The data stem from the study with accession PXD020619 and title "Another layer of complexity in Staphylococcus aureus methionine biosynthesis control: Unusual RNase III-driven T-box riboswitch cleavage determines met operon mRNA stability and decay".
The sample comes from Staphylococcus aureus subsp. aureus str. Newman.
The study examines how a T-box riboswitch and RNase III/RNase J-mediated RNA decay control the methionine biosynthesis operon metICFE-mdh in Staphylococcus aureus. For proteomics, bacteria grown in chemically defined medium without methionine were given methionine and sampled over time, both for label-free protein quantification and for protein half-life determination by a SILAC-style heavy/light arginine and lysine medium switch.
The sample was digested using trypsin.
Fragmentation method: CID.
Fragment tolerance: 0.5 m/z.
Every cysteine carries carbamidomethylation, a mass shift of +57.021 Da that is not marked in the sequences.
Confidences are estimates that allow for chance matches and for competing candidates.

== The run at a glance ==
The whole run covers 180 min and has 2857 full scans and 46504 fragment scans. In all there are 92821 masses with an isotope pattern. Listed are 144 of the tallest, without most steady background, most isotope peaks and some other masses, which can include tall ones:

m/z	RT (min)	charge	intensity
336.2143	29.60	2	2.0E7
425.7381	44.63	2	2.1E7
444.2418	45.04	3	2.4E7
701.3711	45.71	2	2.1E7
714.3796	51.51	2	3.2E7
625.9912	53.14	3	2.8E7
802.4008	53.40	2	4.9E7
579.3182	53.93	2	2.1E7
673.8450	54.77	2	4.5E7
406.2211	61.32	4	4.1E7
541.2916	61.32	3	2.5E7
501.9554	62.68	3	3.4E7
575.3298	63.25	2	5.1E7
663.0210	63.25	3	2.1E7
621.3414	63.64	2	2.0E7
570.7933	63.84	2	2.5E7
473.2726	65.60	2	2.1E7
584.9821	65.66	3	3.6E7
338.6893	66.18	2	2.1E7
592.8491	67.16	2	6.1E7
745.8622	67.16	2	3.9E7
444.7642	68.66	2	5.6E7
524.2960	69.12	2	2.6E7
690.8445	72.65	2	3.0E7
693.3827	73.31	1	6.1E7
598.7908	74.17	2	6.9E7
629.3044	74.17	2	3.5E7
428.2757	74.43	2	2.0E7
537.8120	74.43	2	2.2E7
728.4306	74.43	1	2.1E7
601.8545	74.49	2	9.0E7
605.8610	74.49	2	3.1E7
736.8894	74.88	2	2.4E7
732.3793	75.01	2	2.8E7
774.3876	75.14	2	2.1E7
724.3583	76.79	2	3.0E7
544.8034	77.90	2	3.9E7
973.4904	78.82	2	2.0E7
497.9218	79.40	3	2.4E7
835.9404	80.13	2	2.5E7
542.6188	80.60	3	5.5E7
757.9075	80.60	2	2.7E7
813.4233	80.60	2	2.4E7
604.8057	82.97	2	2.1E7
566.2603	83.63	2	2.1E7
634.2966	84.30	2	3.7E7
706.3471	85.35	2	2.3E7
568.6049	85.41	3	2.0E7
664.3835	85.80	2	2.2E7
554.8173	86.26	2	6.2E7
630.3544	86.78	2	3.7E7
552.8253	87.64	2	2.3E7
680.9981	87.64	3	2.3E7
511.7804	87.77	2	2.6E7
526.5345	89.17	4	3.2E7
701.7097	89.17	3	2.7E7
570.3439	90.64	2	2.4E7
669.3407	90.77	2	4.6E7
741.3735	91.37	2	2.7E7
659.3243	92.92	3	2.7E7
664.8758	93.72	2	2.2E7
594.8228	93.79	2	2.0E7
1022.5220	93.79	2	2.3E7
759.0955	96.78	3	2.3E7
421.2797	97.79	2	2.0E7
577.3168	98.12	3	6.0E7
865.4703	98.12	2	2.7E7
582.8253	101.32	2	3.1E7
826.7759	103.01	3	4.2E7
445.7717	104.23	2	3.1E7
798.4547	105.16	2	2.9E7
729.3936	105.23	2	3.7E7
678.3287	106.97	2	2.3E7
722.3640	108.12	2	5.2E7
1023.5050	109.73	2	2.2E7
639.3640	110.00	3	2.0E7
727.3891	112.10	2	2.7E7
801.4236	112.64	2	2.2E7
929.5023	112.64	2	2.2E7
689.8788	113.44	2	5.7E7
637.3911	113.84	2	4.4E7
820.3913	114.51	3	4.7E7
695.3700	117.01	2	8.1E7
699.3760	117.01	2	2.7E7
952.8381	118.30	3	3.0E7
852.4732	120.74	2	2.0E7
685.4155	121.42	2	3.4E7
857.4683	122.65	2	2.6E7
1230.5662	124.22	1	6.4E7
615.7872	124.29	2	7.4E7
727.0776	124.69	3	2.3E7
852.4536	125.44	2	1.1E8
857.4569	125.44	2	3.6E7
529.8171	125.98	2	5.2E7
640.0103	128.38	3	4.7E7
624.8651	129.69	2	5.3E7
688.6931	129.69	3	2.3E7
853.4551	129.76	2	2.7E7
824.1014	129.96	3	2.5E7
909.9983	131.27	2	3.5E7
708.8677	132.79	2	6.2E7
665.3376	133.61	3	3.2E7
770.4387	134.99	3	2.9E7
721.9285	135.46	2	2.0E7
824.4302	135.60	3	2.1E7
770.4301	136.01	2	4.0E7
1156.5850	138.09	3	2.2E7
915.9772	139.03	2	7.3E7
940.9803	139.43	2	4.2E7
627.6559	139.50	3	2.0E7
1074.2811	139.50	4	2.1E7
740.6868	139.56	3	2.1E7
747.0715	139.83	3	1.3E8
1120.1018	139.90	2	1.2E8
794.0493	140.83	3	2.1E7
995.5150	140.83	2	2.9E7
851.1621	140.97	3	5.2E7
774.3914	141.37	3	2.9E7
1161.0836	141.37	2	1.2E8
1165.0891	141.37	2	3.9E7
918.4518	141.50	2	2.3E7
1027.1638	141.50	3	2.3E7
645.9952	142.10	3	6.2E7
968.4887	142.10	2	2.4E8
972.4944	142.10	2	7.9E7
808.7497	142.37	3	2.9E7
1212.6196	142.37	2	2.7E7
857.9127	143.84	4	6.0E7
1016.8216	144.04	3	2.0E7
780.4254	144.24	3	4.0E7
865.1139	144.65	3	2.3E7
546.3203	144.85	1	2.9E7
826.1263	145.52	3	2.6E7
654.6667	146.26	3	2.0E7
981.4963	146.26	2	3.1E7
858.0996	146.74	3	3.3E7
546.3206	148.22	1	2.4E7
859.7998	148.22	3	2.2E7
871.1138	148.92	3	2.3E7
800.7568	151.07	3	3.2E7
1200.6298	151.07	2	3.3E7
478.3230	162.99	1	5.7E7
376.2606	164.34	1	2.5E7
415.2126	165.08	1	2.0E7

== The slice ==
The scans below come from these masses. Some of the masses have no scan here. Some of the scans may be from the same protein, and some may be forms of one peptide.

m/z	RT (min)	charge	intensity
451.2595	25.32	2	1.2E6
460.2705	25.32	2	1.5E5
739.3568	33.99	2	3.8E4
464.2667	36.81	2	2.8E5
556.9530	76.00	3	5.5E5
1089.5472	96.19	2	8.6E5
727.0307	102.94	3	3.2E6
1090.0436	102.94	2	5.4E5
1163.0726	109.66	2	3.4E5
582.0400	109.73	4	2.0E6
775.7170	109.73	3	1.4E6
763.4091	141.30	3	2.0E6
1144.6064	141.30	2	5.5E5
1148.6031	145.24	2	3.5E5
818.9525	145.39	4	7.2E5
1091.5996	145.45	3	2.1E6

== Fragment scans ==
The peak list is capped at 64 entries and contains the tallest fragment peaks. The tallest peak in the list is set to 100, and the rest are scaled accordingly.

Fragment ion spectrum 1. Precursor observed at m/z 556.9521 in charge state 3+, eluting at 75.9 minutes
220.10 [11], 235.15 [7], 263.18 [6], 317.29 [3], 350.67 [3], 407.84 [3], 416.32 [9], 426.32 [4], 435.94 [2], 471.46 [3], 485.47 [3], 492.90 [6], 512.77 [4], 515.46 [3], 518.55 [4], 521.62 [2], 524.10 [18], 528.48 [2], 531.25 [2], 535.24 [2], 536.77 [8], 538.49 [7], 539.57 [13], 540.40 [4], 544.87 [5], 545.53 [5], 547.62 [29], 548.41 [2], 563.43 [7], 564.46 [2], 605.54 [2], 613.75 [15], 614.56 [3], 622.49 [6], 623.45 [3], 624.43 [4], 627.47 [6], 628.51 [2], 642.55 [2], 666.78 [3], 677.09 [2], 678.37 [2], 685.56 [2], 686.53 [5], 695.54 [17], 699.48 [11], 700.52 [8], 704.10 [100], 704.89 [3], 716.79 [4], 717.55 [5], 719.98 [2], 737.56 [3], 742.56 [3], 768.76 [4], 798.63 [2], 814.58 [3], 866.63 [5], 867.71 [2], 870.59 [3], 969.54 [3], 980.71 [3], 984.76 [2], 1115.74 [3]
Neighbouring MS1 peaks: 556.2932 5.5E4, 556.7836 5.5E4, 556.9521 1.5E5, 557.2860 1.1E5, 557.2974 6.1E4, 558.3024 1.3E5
Rank 1: [Delta:H(2)C(2)]-VHYQMGLNHFVAAR, probability 80%
Protein: Putative aldehyde dehydrogenase (SAV2122, Q99SD6), if the peptide is right
Matched peaks: 235.15 = a2; 263.18 = b2; 317.29 = y3; 407.84 = y7++; 416.32 = y4; 426.32 = b3; 485.47 = b8++; 492.90 = y9++; 563.43 = y5; 564.46 = y5 iso1; 613.75 = y11-NH3++ or y11-H2O++; 622.49 = y11++; 627.47 = b10++; 677.09 = b11++; 695.54 = y12-NH3++; 704.10 = y12++; 742.56 = b6; 814.58 = y7; 969.54 = b8; 1115.74 = y10

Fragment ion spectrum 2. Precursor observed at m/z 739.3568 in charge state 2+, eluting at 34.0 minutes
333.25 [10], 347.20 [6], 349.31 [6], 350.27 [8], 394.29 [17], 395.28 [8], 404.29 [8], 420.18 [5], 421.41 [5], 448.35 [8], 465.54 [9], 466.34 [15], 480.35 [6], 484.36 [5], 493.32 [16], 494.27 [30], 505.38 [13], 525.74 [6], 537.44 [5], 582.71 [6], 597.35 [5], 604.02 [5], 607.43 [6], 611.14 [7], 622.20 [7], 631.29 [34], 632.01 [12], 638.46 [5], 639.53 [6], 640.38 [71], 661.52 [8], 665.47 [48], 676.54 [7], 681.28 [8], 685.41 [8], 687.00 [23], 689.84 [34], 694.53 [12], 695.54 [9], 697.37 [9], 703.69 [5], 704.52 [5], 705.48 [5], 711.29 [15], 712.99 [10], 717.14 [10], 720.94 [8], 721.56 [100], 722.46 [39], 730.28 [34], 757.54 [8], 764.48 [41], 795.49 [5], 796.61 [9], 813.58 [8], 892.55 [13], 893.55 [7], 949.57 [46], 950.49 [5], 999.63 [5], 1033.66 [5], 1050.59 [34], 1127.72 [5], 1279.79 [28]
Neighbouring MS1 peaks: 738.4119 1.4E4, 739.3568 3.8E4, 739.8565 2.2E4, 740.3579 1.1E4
Rank 1: VVN[Deamidated]NTGQVCTAGTR, probability 60%; or VVNN[Deamidated]TGQVCTAGTR, probability 40%
Positional isomers that this scan does not fully resolve.
Protein: Putative aldehyde dehydrogenase (SAV2122, Q99SD6)
Matched peaks under the best match: 333.25 = y3; 404.29 = y4; 466.34 = y9-H2O++; 505.38 = y5; 640.38 = y12++; 665.47 = y6; 689.84 = y13++; 697.37 = b7-NH3; 730.28 = p-H2O++; 764.48 = y7; 795.49 = b8-H2O; 813.58 = b8; 892.55 = y8; 893.55 = y8 iso1; 949.57 = y9; 950.49 = y9 iso1; 1033.66 = y10-NH3; 1050.59 = y10; 1127.72 = b11-H2O; 1279.79 = y12

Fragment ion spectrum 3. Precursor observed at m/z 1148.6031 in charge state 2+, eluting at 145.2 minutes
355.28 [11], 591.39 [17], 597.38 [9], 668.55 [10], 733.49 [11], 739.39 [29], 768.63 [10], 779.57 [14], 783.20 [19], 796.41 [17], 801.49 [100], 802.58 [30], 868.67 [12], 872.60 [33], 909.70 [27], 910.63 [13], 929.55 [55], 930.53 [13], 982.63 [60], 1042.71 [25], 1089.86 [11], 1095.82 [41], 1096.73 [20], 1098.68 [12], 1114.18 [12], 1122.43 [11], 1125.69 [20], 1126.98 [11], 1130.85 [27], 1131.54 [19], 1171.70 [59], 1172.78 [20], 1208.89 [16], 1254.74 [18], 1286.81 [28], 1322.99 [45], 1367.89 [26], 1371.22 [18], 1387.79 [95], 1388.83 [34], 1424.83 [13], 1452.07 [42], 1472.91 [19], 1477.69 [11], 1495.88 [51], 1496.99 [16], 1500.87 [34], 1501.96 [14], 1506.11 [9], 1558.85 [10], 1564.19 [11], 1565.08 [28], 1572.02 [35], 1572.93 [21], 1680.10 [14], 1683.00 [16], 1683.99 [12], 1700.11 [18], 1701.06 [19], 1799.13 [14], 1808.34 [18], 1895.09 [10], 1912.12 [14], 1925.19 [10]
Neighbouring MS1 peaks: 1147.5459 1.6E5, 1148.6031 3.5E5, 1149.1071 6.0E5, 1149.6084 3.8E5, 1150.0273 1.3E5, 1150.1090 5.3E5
Rank 1: [Delta:H(2)C(2)]-KDDIVQAITDELGAPLSLSER, probability 65%
Protein: Putative aldehyde dehydrogenase (SAV2122, Q99SD6), if the peptide is right
Matched peaks: 591.39 = y5; 597.38 = b5; 768.63 = a7; 779.57 = b7-NH3; 796.41 = b7; 801.49 = y7; 802.58 = y7 iso1; 872.60 = y8; 909.70 = b8; 910.63 = b8 iso1; 929.55 = y9; 930.53 = y9 iso1; 982.63 = a9; 1042.71 = y10; 1125.69 = b10; 1171.70 = y11; 1172.78 = y11 iso1; 1254.74 = b11; 1286.81 = y12; 1367.89 = b12; 1387.79 = y13; 1388.83 = y13 iso1; 1424.83 = b13; 1495.88 = b14; 1496.99 = b14 iso1; 1500.87 = y14; 1501.96 = y14 iso1; 1572.02 = y15; 1572.93 = y15 iso1; 1683.00 = y16-NH3; 1683.99 = y16-NH3 iso1; 1700.11 = y16; 1701.06 = y16 iso1; 1799.13 = y17; 1895.09 = y18-NH3; 1912.12 = y18

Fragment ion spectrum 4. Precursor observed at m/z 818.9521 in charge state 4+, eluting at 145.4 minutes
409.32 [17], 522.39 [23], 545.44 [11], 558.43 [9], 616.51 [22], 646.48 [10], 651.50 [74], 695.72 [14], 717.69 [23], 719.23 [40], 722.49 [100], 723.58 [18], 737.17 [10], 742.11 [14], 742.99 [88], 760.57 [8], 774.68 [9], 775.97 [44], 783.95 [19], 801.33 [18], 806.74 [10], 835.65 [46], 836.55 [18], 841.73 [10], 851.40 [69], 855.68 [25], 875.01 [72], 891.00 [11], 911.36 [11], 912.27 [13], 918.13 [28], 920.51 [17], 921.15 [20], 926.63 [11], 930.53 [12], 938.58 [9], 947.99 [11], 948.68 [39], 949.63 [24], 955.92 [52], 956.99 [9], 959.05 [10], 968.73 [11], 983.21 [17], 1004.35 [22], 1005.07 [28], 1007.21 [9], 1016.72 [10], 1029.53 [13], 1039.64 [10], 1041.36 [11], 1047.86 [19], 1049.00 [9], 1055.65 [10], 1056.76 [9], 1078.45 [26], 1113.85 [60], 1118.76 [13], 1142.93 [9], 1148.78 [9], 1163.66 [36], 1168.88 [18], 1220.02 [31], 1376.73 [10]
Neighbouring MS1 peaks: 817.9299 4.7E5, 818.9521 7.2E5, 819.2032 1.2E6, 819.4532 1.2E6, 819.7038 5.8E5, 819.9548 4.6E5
Rank 1: LAAAFAAGSPVVLKPSEETPFAAVILAEIFDK, probability 99%
Protein: Putative aldehyde dehydrogenase (SAV2122, Q99SD6)
Matched peaks: 409.32 = y3; 522.39 = y4; 545.44 = b6; 616.51 = b7; 651.50 = y5; 717.69 = y13++; 722.49 = y6; 723.58 = y6 iso1; 760.57 = b9; 835.65 = y7; 836.55 = y7 iso1; 948.68 = y8; 949.63 = y8 iso1; 1047.86 = y9; 1049.00 = y9 iso1; 1055.65 = b12; 1078.45 = b22++; 1113.85 = b23++; 1118.76 = y10; 1168.88 = b13; 1220.02 = b25++; 1376.73 = b28++

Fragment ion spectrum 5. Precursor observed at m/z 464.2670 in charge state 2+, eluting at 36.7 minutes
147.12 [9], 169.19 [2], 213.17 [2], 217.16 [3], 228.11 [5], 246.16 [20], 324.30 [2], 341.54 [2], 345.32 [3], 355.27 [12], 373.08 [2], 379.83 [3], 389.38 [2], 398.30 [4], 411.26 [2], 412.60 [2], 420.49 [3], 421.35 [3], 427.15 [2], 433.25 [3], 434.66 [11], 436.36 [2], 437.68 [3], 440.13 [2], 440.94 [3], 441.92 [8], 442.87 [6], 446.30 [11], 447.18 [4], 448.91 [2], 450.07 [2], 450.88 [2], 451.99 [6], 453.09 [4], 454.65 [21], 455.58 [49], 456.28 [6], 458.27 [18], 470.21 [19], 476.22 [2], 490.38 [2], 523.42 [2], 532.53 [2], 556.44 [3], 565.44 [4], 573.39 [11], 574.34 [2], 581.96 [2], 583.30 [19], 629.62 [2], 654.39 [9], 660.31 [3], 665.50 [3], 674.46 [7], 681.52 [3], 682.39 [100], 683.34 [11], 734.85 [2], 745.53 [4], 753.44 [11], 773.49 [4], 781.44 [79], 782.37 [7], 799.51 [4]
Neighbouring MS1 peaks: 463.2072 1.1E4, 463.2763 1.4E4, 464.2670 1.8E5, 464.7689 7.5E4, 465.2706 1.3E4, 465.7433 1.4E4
Rank 1: [Delta:H(2)C(2)]-RGDDLVVK, probability 85%
Protein: Putative aldehyde dehydrogenase (SAV2122, Q99SD6)
Matched peaks: 147.12 = y1; 246.16 = y2; 345.32 = y3; 355.27 = b3; 455.58 = p-H2O++; 458.27 = y4; 470.21 = b4; 556.44 = y5-NH3; 573.39 = y5; 574.34 = y5 iso1; 583.30 = b5; 654.39 = a6; 682.39 = b6; 683.34 = b6 iso1; 753.44 = a7; 781.44 = b7; 782.37 = b7 iso1

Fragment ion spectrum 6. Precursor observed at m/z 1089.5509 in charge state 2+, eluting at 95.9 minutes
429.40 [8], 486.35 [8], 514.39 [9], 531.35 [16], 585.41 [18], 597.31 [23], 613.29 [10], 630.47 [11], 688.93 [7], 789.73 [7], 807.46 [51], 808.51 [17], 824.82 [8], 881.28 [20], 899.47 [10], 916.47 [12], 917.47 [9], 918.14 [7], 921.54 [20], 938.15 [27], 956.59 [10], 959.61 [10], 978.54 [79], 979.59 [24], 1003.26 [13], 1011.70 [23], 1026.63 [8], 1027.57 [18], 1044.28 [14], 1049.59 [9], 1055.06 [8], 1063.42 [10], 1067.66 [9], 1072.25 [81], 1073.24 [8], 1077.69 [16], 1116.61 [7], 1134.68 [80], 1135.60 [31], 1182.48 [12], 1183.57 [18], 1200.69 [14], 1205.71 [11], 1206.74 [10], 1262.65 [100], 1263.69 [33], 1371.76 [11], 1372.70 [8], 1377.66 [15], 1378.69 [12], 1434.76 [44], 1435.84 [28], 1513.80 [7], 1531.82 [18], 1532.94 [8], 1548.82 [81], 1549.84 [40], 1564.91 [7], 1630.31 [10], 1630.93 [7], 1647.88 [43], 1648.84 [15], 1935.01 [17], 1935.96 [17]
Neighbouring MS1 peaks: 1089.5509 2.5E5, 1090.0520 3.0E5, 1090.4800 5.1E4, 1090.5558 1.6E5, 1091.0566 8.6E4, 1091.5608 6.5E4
Rank 1: GVFNLVNGDGAGVGNPLSEHPK, probability 99%
Protein: Putative aldehyde dehydrogenase (SAV2122, Q99SD6)
Matched peaks: 514.39 = b5-NH3; 531.35 = b5; 597.31 = y5; 613.29 = b6-NH3; 630.47 = b6; 807.46 = y7; 808.51 = y7 iso1; 824.82 = y17++; 881.28 = y18++; 899.47 = b9-NH3; 916.47 = b9; 917.47 = b9 iso1; 921.54 = y8; 938.15 = y19++; 956.59 = b10-NH3; 978.54 = y9; 979.59 = y9 iso1; 1011.70 = y20++; 1026.63 = b11-H2O; 1027.57 = b11-NH3; 1077.69 = y10; 1116.61 = y11-H2O; 1134.68 = y11; 1135.60 = y11 iso1; 1183.57 = b13-NH3; 1200.69 = b13; 1205.71 = y12; 1206.74 = y12 iso1; 1262.65 = y13; 1263.69 = y13 iso1; 1371.76 = b15; 1372.70 = b15 iso1; 1377.66 = y14; 1378.69 = y14 iso1; 1434.76 = y15; 1435.84 = y15 iso1; 1531.82 = y16-NH3; 1532.94 = y16-NH3 iso1; 1548.82 = y16; 1549.84 = y16 iso1; 1564.91 = b17-NH3; 1630.93 = y17-NH3; 1647.88 = y17; 1648.84 = y17 iso1; 1935.01 = b20; 1935.96 = b20 iso1

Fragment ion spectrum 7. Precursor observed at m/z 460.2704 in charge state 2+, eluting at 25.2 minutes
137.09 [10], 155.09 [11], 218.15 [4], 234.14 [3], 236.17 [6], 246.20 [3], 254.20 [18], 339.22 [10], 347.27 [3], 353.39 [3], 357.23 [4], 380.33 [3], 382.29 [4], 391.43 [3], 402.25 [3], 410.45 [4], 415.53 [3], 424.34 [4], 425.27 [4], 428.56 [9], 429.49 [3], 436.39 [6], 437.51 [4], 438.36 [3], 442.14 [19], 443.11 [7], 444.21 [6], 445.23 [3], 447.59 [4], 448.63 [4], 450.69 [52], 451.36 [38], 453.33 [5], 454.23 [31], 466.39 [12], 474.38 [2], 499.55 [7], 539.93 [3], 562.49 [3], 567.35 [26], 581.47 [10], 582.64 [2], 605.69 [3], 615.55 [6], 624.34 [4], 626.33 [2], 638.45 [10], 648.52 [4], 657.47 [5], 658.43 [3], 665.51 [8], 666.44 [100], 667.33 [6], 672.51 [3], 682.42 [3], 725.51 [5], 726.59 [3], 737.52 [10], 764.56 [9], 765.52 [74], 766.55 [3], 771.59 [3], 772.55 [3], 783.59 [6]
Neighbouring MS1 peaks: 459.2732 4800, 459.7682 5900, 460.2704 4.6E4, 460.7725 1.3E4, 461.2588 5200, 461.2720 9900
Rank 1: R[Label:13C(6)15N(4)]GDDLVVK[Label:13C(6)15N(2)], probability 99%
Protein: Putative aldehyde dehydrogenase (SAV2122, Q99SD6)
Matched peaks: 137.09 = y1-H2O; 155.09 = y1; 254.20 = y2; 339.22 = b3; 353.39 = y3; 451.36 = p-H2O++; 454.23 = b4; 466.39 = y4; 567.35 = b5; 581.47 = y5; 582.64 = y5 iso1; 666.44 = b6; 667.33 = b6 iso1; 765.52 = b7; 766.55 = b7 iso1

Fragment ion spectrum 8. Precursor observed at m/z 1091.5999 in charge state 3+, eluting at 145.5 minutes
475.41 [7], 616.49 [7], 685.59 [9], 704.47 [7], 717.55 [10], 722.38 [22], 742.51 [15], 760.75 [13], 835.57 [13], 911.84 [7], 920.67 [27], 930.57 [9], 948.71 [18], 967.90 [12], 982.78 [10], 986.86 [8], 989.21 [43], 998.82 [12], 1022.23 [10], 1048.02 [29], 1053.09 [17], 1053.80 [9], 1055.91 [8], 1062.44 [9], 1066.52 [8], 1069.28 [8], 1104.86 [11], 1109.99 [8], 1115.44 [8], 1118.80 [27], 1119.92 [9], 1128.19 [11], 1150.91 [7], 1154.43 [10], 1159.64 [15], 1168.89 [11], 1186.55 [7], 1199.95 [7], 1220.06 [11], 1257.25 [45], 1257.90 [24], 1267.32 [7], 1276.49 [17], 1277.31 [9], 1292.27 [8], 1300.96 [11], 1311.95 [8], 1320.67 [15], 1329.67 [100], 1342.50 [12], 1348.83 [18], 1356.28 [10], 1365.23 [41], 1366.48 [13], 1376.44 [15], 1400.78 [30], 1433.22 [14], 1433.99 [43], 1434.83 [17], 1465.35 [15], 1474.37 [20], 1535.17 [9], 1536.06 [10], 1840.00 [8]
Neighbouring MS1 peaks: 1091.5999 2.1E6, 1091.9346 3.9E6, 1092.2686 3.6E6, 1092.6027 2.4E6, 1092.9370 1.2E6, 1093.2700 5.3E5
Same neutral mass as scan 4, at another charge and at about the same time. Recurring here: scan 4's b13, b25++, b28++, y6, y7, y8, y10 and y13++.
Rank 1: LAAAFAAGSPVVLKPSEETPFAAVILAEIFDK, probability 99%
Protein: Putative aldehyde dehydrogenase (SAV2122, Q99SD6)
Matched peaks: 616.49 = b7; 704.47 = y6-H2O; 717.55 = y13++; 722.38 = y6; 742.51 = b9-H2O; 760.75 = b9; 835.57 = y7; 911.84 = b19-H2O++; 920.67 = b19++; 948.71 = y8; 989.21 = y18++; 1053.09 = y19++; 1055.91 = b12; 1069.28 = b22-H2O++; 1104.86 = b23-H2O++; 1109.99 = y20++; 1118.80 = y10; 1119.92 = y10 iso1; 1154.43 = b24-H2O++; 1159.64 = y21++; 1168.89 = b13; 1199.95 = y22-H2O++; 1220.06 = b25++; 1257.25 = y23++; 1267.32 = b26-H2O++; 1276.49 = b26++; 1300.96 = y24++; 1311.95 = b27++; 1329.67 = y25++; 1365.23 = y26++; 1376.44 = b28++; 1433.22 = b29++; 1433.99 = y13; 1434.83 = y13 iso1; 1535.17 = y14; 1536.06 = y30-H2O++; 1840.00 = b19

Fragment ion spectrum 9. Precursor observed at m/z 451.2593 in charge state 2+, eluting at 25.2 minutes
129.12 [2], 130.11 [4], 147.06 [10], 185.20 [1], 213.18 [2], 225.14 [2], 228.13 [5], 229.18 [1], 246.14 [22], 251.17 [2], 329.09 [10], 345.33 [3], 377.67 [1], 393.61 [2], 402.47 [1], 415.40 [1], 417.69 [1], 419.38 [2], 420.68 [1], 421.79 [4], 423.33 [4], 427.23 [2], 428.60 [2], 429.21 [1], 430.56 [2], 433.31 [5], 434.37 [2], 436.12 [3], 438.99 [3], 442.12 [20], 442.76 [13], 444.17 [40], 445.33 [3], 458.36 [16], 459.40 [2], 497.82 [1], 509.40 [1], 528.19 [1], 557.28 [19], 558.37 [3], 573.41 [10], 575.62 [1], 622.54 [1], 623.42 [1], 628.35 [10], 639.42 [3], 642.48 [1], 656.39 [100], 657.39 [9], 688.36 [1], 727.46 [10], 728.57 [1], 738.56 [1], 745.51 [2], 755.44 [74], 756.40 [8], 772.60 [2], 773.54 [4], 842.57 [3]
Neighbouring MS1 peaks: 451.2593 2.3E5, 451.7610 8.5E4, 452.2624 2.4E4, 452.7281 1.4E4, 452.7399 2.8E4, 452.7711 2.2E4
Against scan 5, this peptide measures about 26.02 Da lighter. Recurring here: that scan's y1, y2, y3, y4 and y5. Shifted by that mass: that scan's b3 to 329.09, b4 to 444.17, b5 to 557.28, b6 to 656.39, b7 to 755.44.
Rank 1: RGDDLVVK, probability 99%
Protein: Putative aldehyde dehydrogenase (SAV2122, Q99SD6)
Matched peaks: 130.11 = y1-NH3; 147.06 = y1; 228.13 = y2-H2O; 246.14 = y2; 329.09 = b3; 345.33 = y3; 442.12 = p-H2O++; 444.17 = b4; 445.33 = b4 iso1; 458.36 = y4; 459.40 = y4 iso1; 557.28 = b5; 558.37 = b5 iso1; 573.41 = y5; 628.35 = a6; 639.42 = b6-NH3; 656.39 = b6; 657.39 = b6 iso1; 727.46 = y7-H2O or a7; 745.51 = y7; 755.44 = b7; 756.40 = b7 iso1

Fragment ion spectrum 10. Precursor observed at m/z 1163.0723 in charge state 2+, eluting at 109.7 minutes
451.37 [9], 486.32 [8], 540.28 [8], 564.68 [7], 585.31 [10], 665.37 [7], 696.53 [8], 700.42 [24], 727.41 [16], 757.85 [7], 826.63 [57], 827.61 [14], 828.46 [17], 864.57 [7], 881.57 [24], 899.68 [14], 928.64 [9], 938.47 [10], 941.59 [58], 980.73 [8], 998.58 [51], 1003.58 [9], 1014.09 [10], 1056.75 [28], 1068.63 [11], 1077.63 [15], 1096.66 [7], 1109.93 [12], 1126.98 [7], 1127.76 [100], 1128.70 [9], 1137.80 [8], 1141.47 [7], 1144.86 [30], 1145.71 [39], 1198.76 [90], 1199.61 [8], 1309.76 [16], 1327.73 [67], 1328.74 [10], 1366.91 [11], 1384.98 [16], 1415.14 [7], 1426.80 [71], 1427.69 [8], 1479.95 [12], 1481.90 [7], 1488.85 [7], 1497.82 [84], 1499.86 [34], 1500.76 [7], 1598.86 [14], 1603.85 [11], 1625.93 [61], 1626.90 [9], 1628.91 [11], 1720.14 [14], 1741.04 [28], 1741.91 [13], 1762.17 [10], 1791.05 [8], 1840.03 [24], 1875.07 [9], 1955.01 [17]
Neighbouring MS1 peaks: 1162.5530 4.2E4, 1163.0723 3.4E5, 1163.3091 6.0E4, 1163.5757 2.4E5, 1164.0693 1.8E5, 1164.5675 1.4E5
Rank 1: GNKADVDKAVEAADDVYLEFR, probability 99%
Protein: Putative aldehyde dehydrogenase (SAV2122, Q99SD6)
Matched peaks: 451.37 = y3; 486.32 = b5; 585.31 = b6; 700.42 = b7; 727.41 = y5; 826.63 = y6; 827.61 = y6 iso1; 828.46 = b8; 881.57 = b9-H2O; 899.68 = b9; 941.59 = y7; 980.73 = b10-H2O; 998.58 = b10; 1056.75 = y8; 1068.63 = y19-H2O++; 1077.63 = y19++; 1127.76 = y9 or b11; 1198.76 = y10 or b12; 1309.76 = y11-H2O; 1327.73 = y11; 1328.74 = y11 iso1; 1366.91 = b14-H2O; 1384.98 = b14; 1426.80 = y12; 1427.69 = y12 iso1; 1479.95 = y13-H2O; 1481.90 = b15-H2O; 1497.82 = y13; 1499.86 = b15; 1500.76 = b15 iso1; 1598.86 = b16; 1625.93 = y14; 1626.90 = y14 iso1; 1741.04 = y15; 1741.91 = y15 iso1; 1762.17 = b17; 1840.03 = y16; 1875.07 = b18; 1955.01 = y17

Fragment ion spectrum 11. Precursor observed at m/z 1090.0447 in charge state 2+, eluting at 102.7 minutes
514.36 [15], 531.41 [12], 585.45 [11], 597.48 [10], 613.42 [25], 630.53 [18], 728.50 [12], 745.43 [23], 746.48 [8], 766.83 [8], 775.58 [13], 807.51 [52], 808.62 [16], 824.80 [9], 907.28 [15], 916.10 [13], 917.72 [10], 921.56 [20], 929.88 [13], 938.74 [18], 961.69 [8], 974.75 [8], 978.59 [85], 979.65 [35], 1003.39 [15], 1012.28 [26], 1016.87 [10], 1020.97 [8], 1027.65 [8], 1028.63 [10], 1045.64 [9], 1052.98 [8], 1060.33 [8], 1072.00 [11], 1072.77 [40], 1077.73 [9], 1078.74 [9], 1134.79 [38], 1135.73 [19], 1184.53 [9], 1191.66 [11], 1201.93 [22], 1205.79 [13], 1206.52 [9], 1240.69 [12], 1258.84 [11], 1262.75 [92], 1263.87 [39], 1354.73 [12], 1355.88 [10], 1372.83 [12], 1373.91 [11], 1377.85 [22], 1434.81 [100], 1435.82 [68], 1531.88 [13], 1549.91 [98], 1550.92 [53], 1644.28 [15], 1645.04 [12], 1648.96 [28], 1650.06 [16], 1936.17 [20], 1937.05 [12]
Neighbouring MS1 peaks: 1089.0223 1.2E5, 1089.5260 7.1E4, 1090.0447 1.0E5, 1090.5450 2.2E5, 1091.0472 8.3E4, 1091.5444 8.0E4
Relative to scan 6, the neutral mass is about 0.99 Da heavier. Shared peaks include that scan's y8, y9, y10, y11, y12, y13, y14 and y15.
Rank 1: GVFNLVN[Deamidated]GDGAGVGNPLSEHPK, probability 99%
Protein: Putative aldehyde dehydrogenase (SAV2122, Q99SD6)
Matched peaks: 514.36 = b5-NH3; 531.41 = b5; 597.48 = y5; 613.42 = b6-NH3; 630.53 = b6; 728.50 = b7-NH3; 745.43 = b7; 746.48 = b7 iso1; 775.58 = y16++; 807.51 = y7; 808.62 = y7 iso1; 917.72 = b9; 921.56 = y8; 938.74 = y19++; 961.69 = y9-NH3; 974.75 = b10; 978.59 = y9; 979.65 = y9 iso1; 1012.28 = y20++; 1027.65 = b11-H2O; 1028.63 = b11-NH3; 1045.64 = b11; 1077.73 = y10; 1134.79 = y11; 1135.73 = y11 iso1; 1201.93 = b13; 1205.79 = y12; 1240.69 = b14-H2O; 1258.84 = b14; 1262.75 = y13; 1263.87 = y13 iso1; 1354.73 = b15-H2O; 1355.88 = b15-H2O iso1; 1372.83 = b15; 1373.91 = b15 iso1; 1377.85 = y14; 1434.81 = y15; 1435.82 = y15 iso1; 1531.88 = y16-H2O; 1549.91 = y16; 1550.92 = y16 iso1; 1648.96 = y17; 1650.06 = y17 iso1; 1936.17 = b20; 1937.05 = b20 iso1

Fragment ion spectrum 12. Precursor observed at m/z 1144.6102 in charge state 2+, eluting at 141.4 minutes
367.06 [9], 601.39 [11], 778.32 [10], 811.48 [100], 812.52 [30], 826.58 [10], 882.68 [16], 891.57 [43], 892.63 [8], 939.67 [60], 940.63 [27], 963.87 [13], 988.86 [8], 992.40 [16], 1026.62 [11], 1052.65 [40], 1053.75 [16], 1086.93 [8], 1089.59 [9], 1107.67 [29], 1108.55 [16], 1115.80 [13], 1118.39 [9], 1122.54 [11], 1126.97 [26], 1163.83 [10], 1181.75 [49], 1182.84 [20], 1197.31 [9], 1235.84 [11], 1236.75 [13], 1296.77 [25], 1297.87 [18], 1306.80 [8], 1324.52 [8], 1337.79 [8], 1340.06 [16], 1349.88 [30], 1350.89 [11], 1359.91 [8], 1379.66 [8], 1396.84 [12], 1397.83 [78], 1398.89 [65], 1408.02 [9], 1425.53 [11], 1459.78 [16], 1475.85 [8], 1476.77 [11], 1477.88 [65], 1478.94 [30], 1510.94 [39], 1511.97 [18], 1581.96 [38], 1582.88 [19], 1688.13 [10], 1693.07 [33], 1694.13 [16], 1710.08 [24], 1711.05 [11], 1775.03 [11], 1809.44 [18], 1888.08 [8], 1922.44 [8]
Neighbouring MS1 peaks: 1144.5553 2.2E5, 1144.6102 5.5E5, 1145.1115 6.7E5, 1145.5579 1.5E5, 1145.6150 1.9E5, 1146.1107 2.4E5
Rank 1: K[Label:13C(6)15N(2)]DDIVQAITDELGAPLSLSER[Label:13C(6)15N(4)], probability 99%
Protein: Putative aldehyde dehydrogenase (SAV2122, Q99SD6)
Matched peaks: 601.39 = y5; 811.48 = y7; 812.52 = y7 iso1; 882.68 = y8; 891.57 = b8; 892.63 = b8 iso1; 939.67 = y9; 940.63 = y9 iso1; 1052.65 = y10; 1053.75 = y10 iso1; 1089.59 = b10-H2O; 1107.67 = b10; 1108.55 = b10 iso1; 1163.83 = y11-H2O; 1181.75 = y11; 1182.84 = y11 iso1; 1236.75 = b11; 1296.77 = y12; 1297.87 = y12 iso1; 1349.88 = b12; 1350.89 = b12 iso1; 1397.83 = y13; 1398.89 = y13 iso1; 1459.78 = b14-H2O; 1477.88 = b14; 1478.94 = b14 iso1; 1510.94 = y14; 1511.97 = y14 iso1; 1581.96 = y15; 1582.88 = y15 iso1; 1688.13 = b16; 1710.08 = y16; 1711.05 = y16 iso1; 1775.03 = b17; 1888.08 = b18

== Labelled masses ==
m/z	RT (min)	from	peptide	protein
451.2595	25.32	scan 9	RGDDLVVK	SAV2122
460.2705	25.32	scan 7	R[Label:13C(6)15N(4)]GDDLVVK[Label:13C(6)15N(2)]	SAV2122
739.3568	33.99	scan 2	VVN[Deamidated]NTGQVCTAGTR (site uncertain)	SAV2122
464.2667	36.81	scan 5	[Delta:H(2)C(2)]-RGDDLVVK	SAV2122
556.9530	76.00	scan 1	[Delta:H(2)C(2)]-VHYQMGLNHFVAAR (uncertain)	SAV2122, if the peptide is right
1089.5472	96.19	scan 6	GVFNLVNGDGAGVGNPLSEHPK	SAV2122
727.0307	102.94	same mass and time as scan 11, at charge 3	GVFNLVN[Deamidated]GDGAGVGNPLSEHPK	SAV2122
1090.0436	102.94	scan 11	GVFNLVN[Deamidated]GDGAGVGNPLSEHPK	SAV2122
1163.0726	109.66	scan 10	GNKADVDKAVEAADDVYLEFR	SAV2122
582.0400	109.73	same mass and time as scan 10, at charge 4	GNKADVDKAVEAADDVYLEFR	SAV2122
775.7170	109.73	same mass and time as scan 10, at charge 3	GNKADVDKAVEAADDVYLEFR	SAV2122
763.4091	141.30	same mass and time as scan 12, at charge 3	K[Label:13C(6)15N(2)]DDIVQAITDELGAPLSLSER[Label:13C(6)15N(4)]	SAV2122
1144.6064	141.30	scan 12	K[Label:13C(6)15N(2)]DDIVQAITDELGAPLSLSER[Label:13C(6)15N(4)]	SAV2122
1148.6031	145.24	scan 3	[Delta:H(2)C(2)]-KDDIVQAITDELGAPLSLSER (uncertain)	SAV2122, if the peptide is right
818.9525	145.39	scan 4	LAAAFAAGSPVVLKPSEETPFAAVILAEIFDK	SAV2122
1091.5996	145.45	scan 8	LAAAFAAGSPVVLKPSEETPFAAVILAEIFDK	SAV2122

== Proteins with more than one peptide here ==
- Scans 2, 4, 5, 6, 7, 8, 9, 10, 11 and 12: 6 peptides of Putative aldehyde dehydrogenase (SAV2122, Q99SD6). These scans cover residues 39-59, 81-101, 127-134, 157-188, 194-215 and 271-284 of its 475 residues. Scans 1 and 3 may belong here too.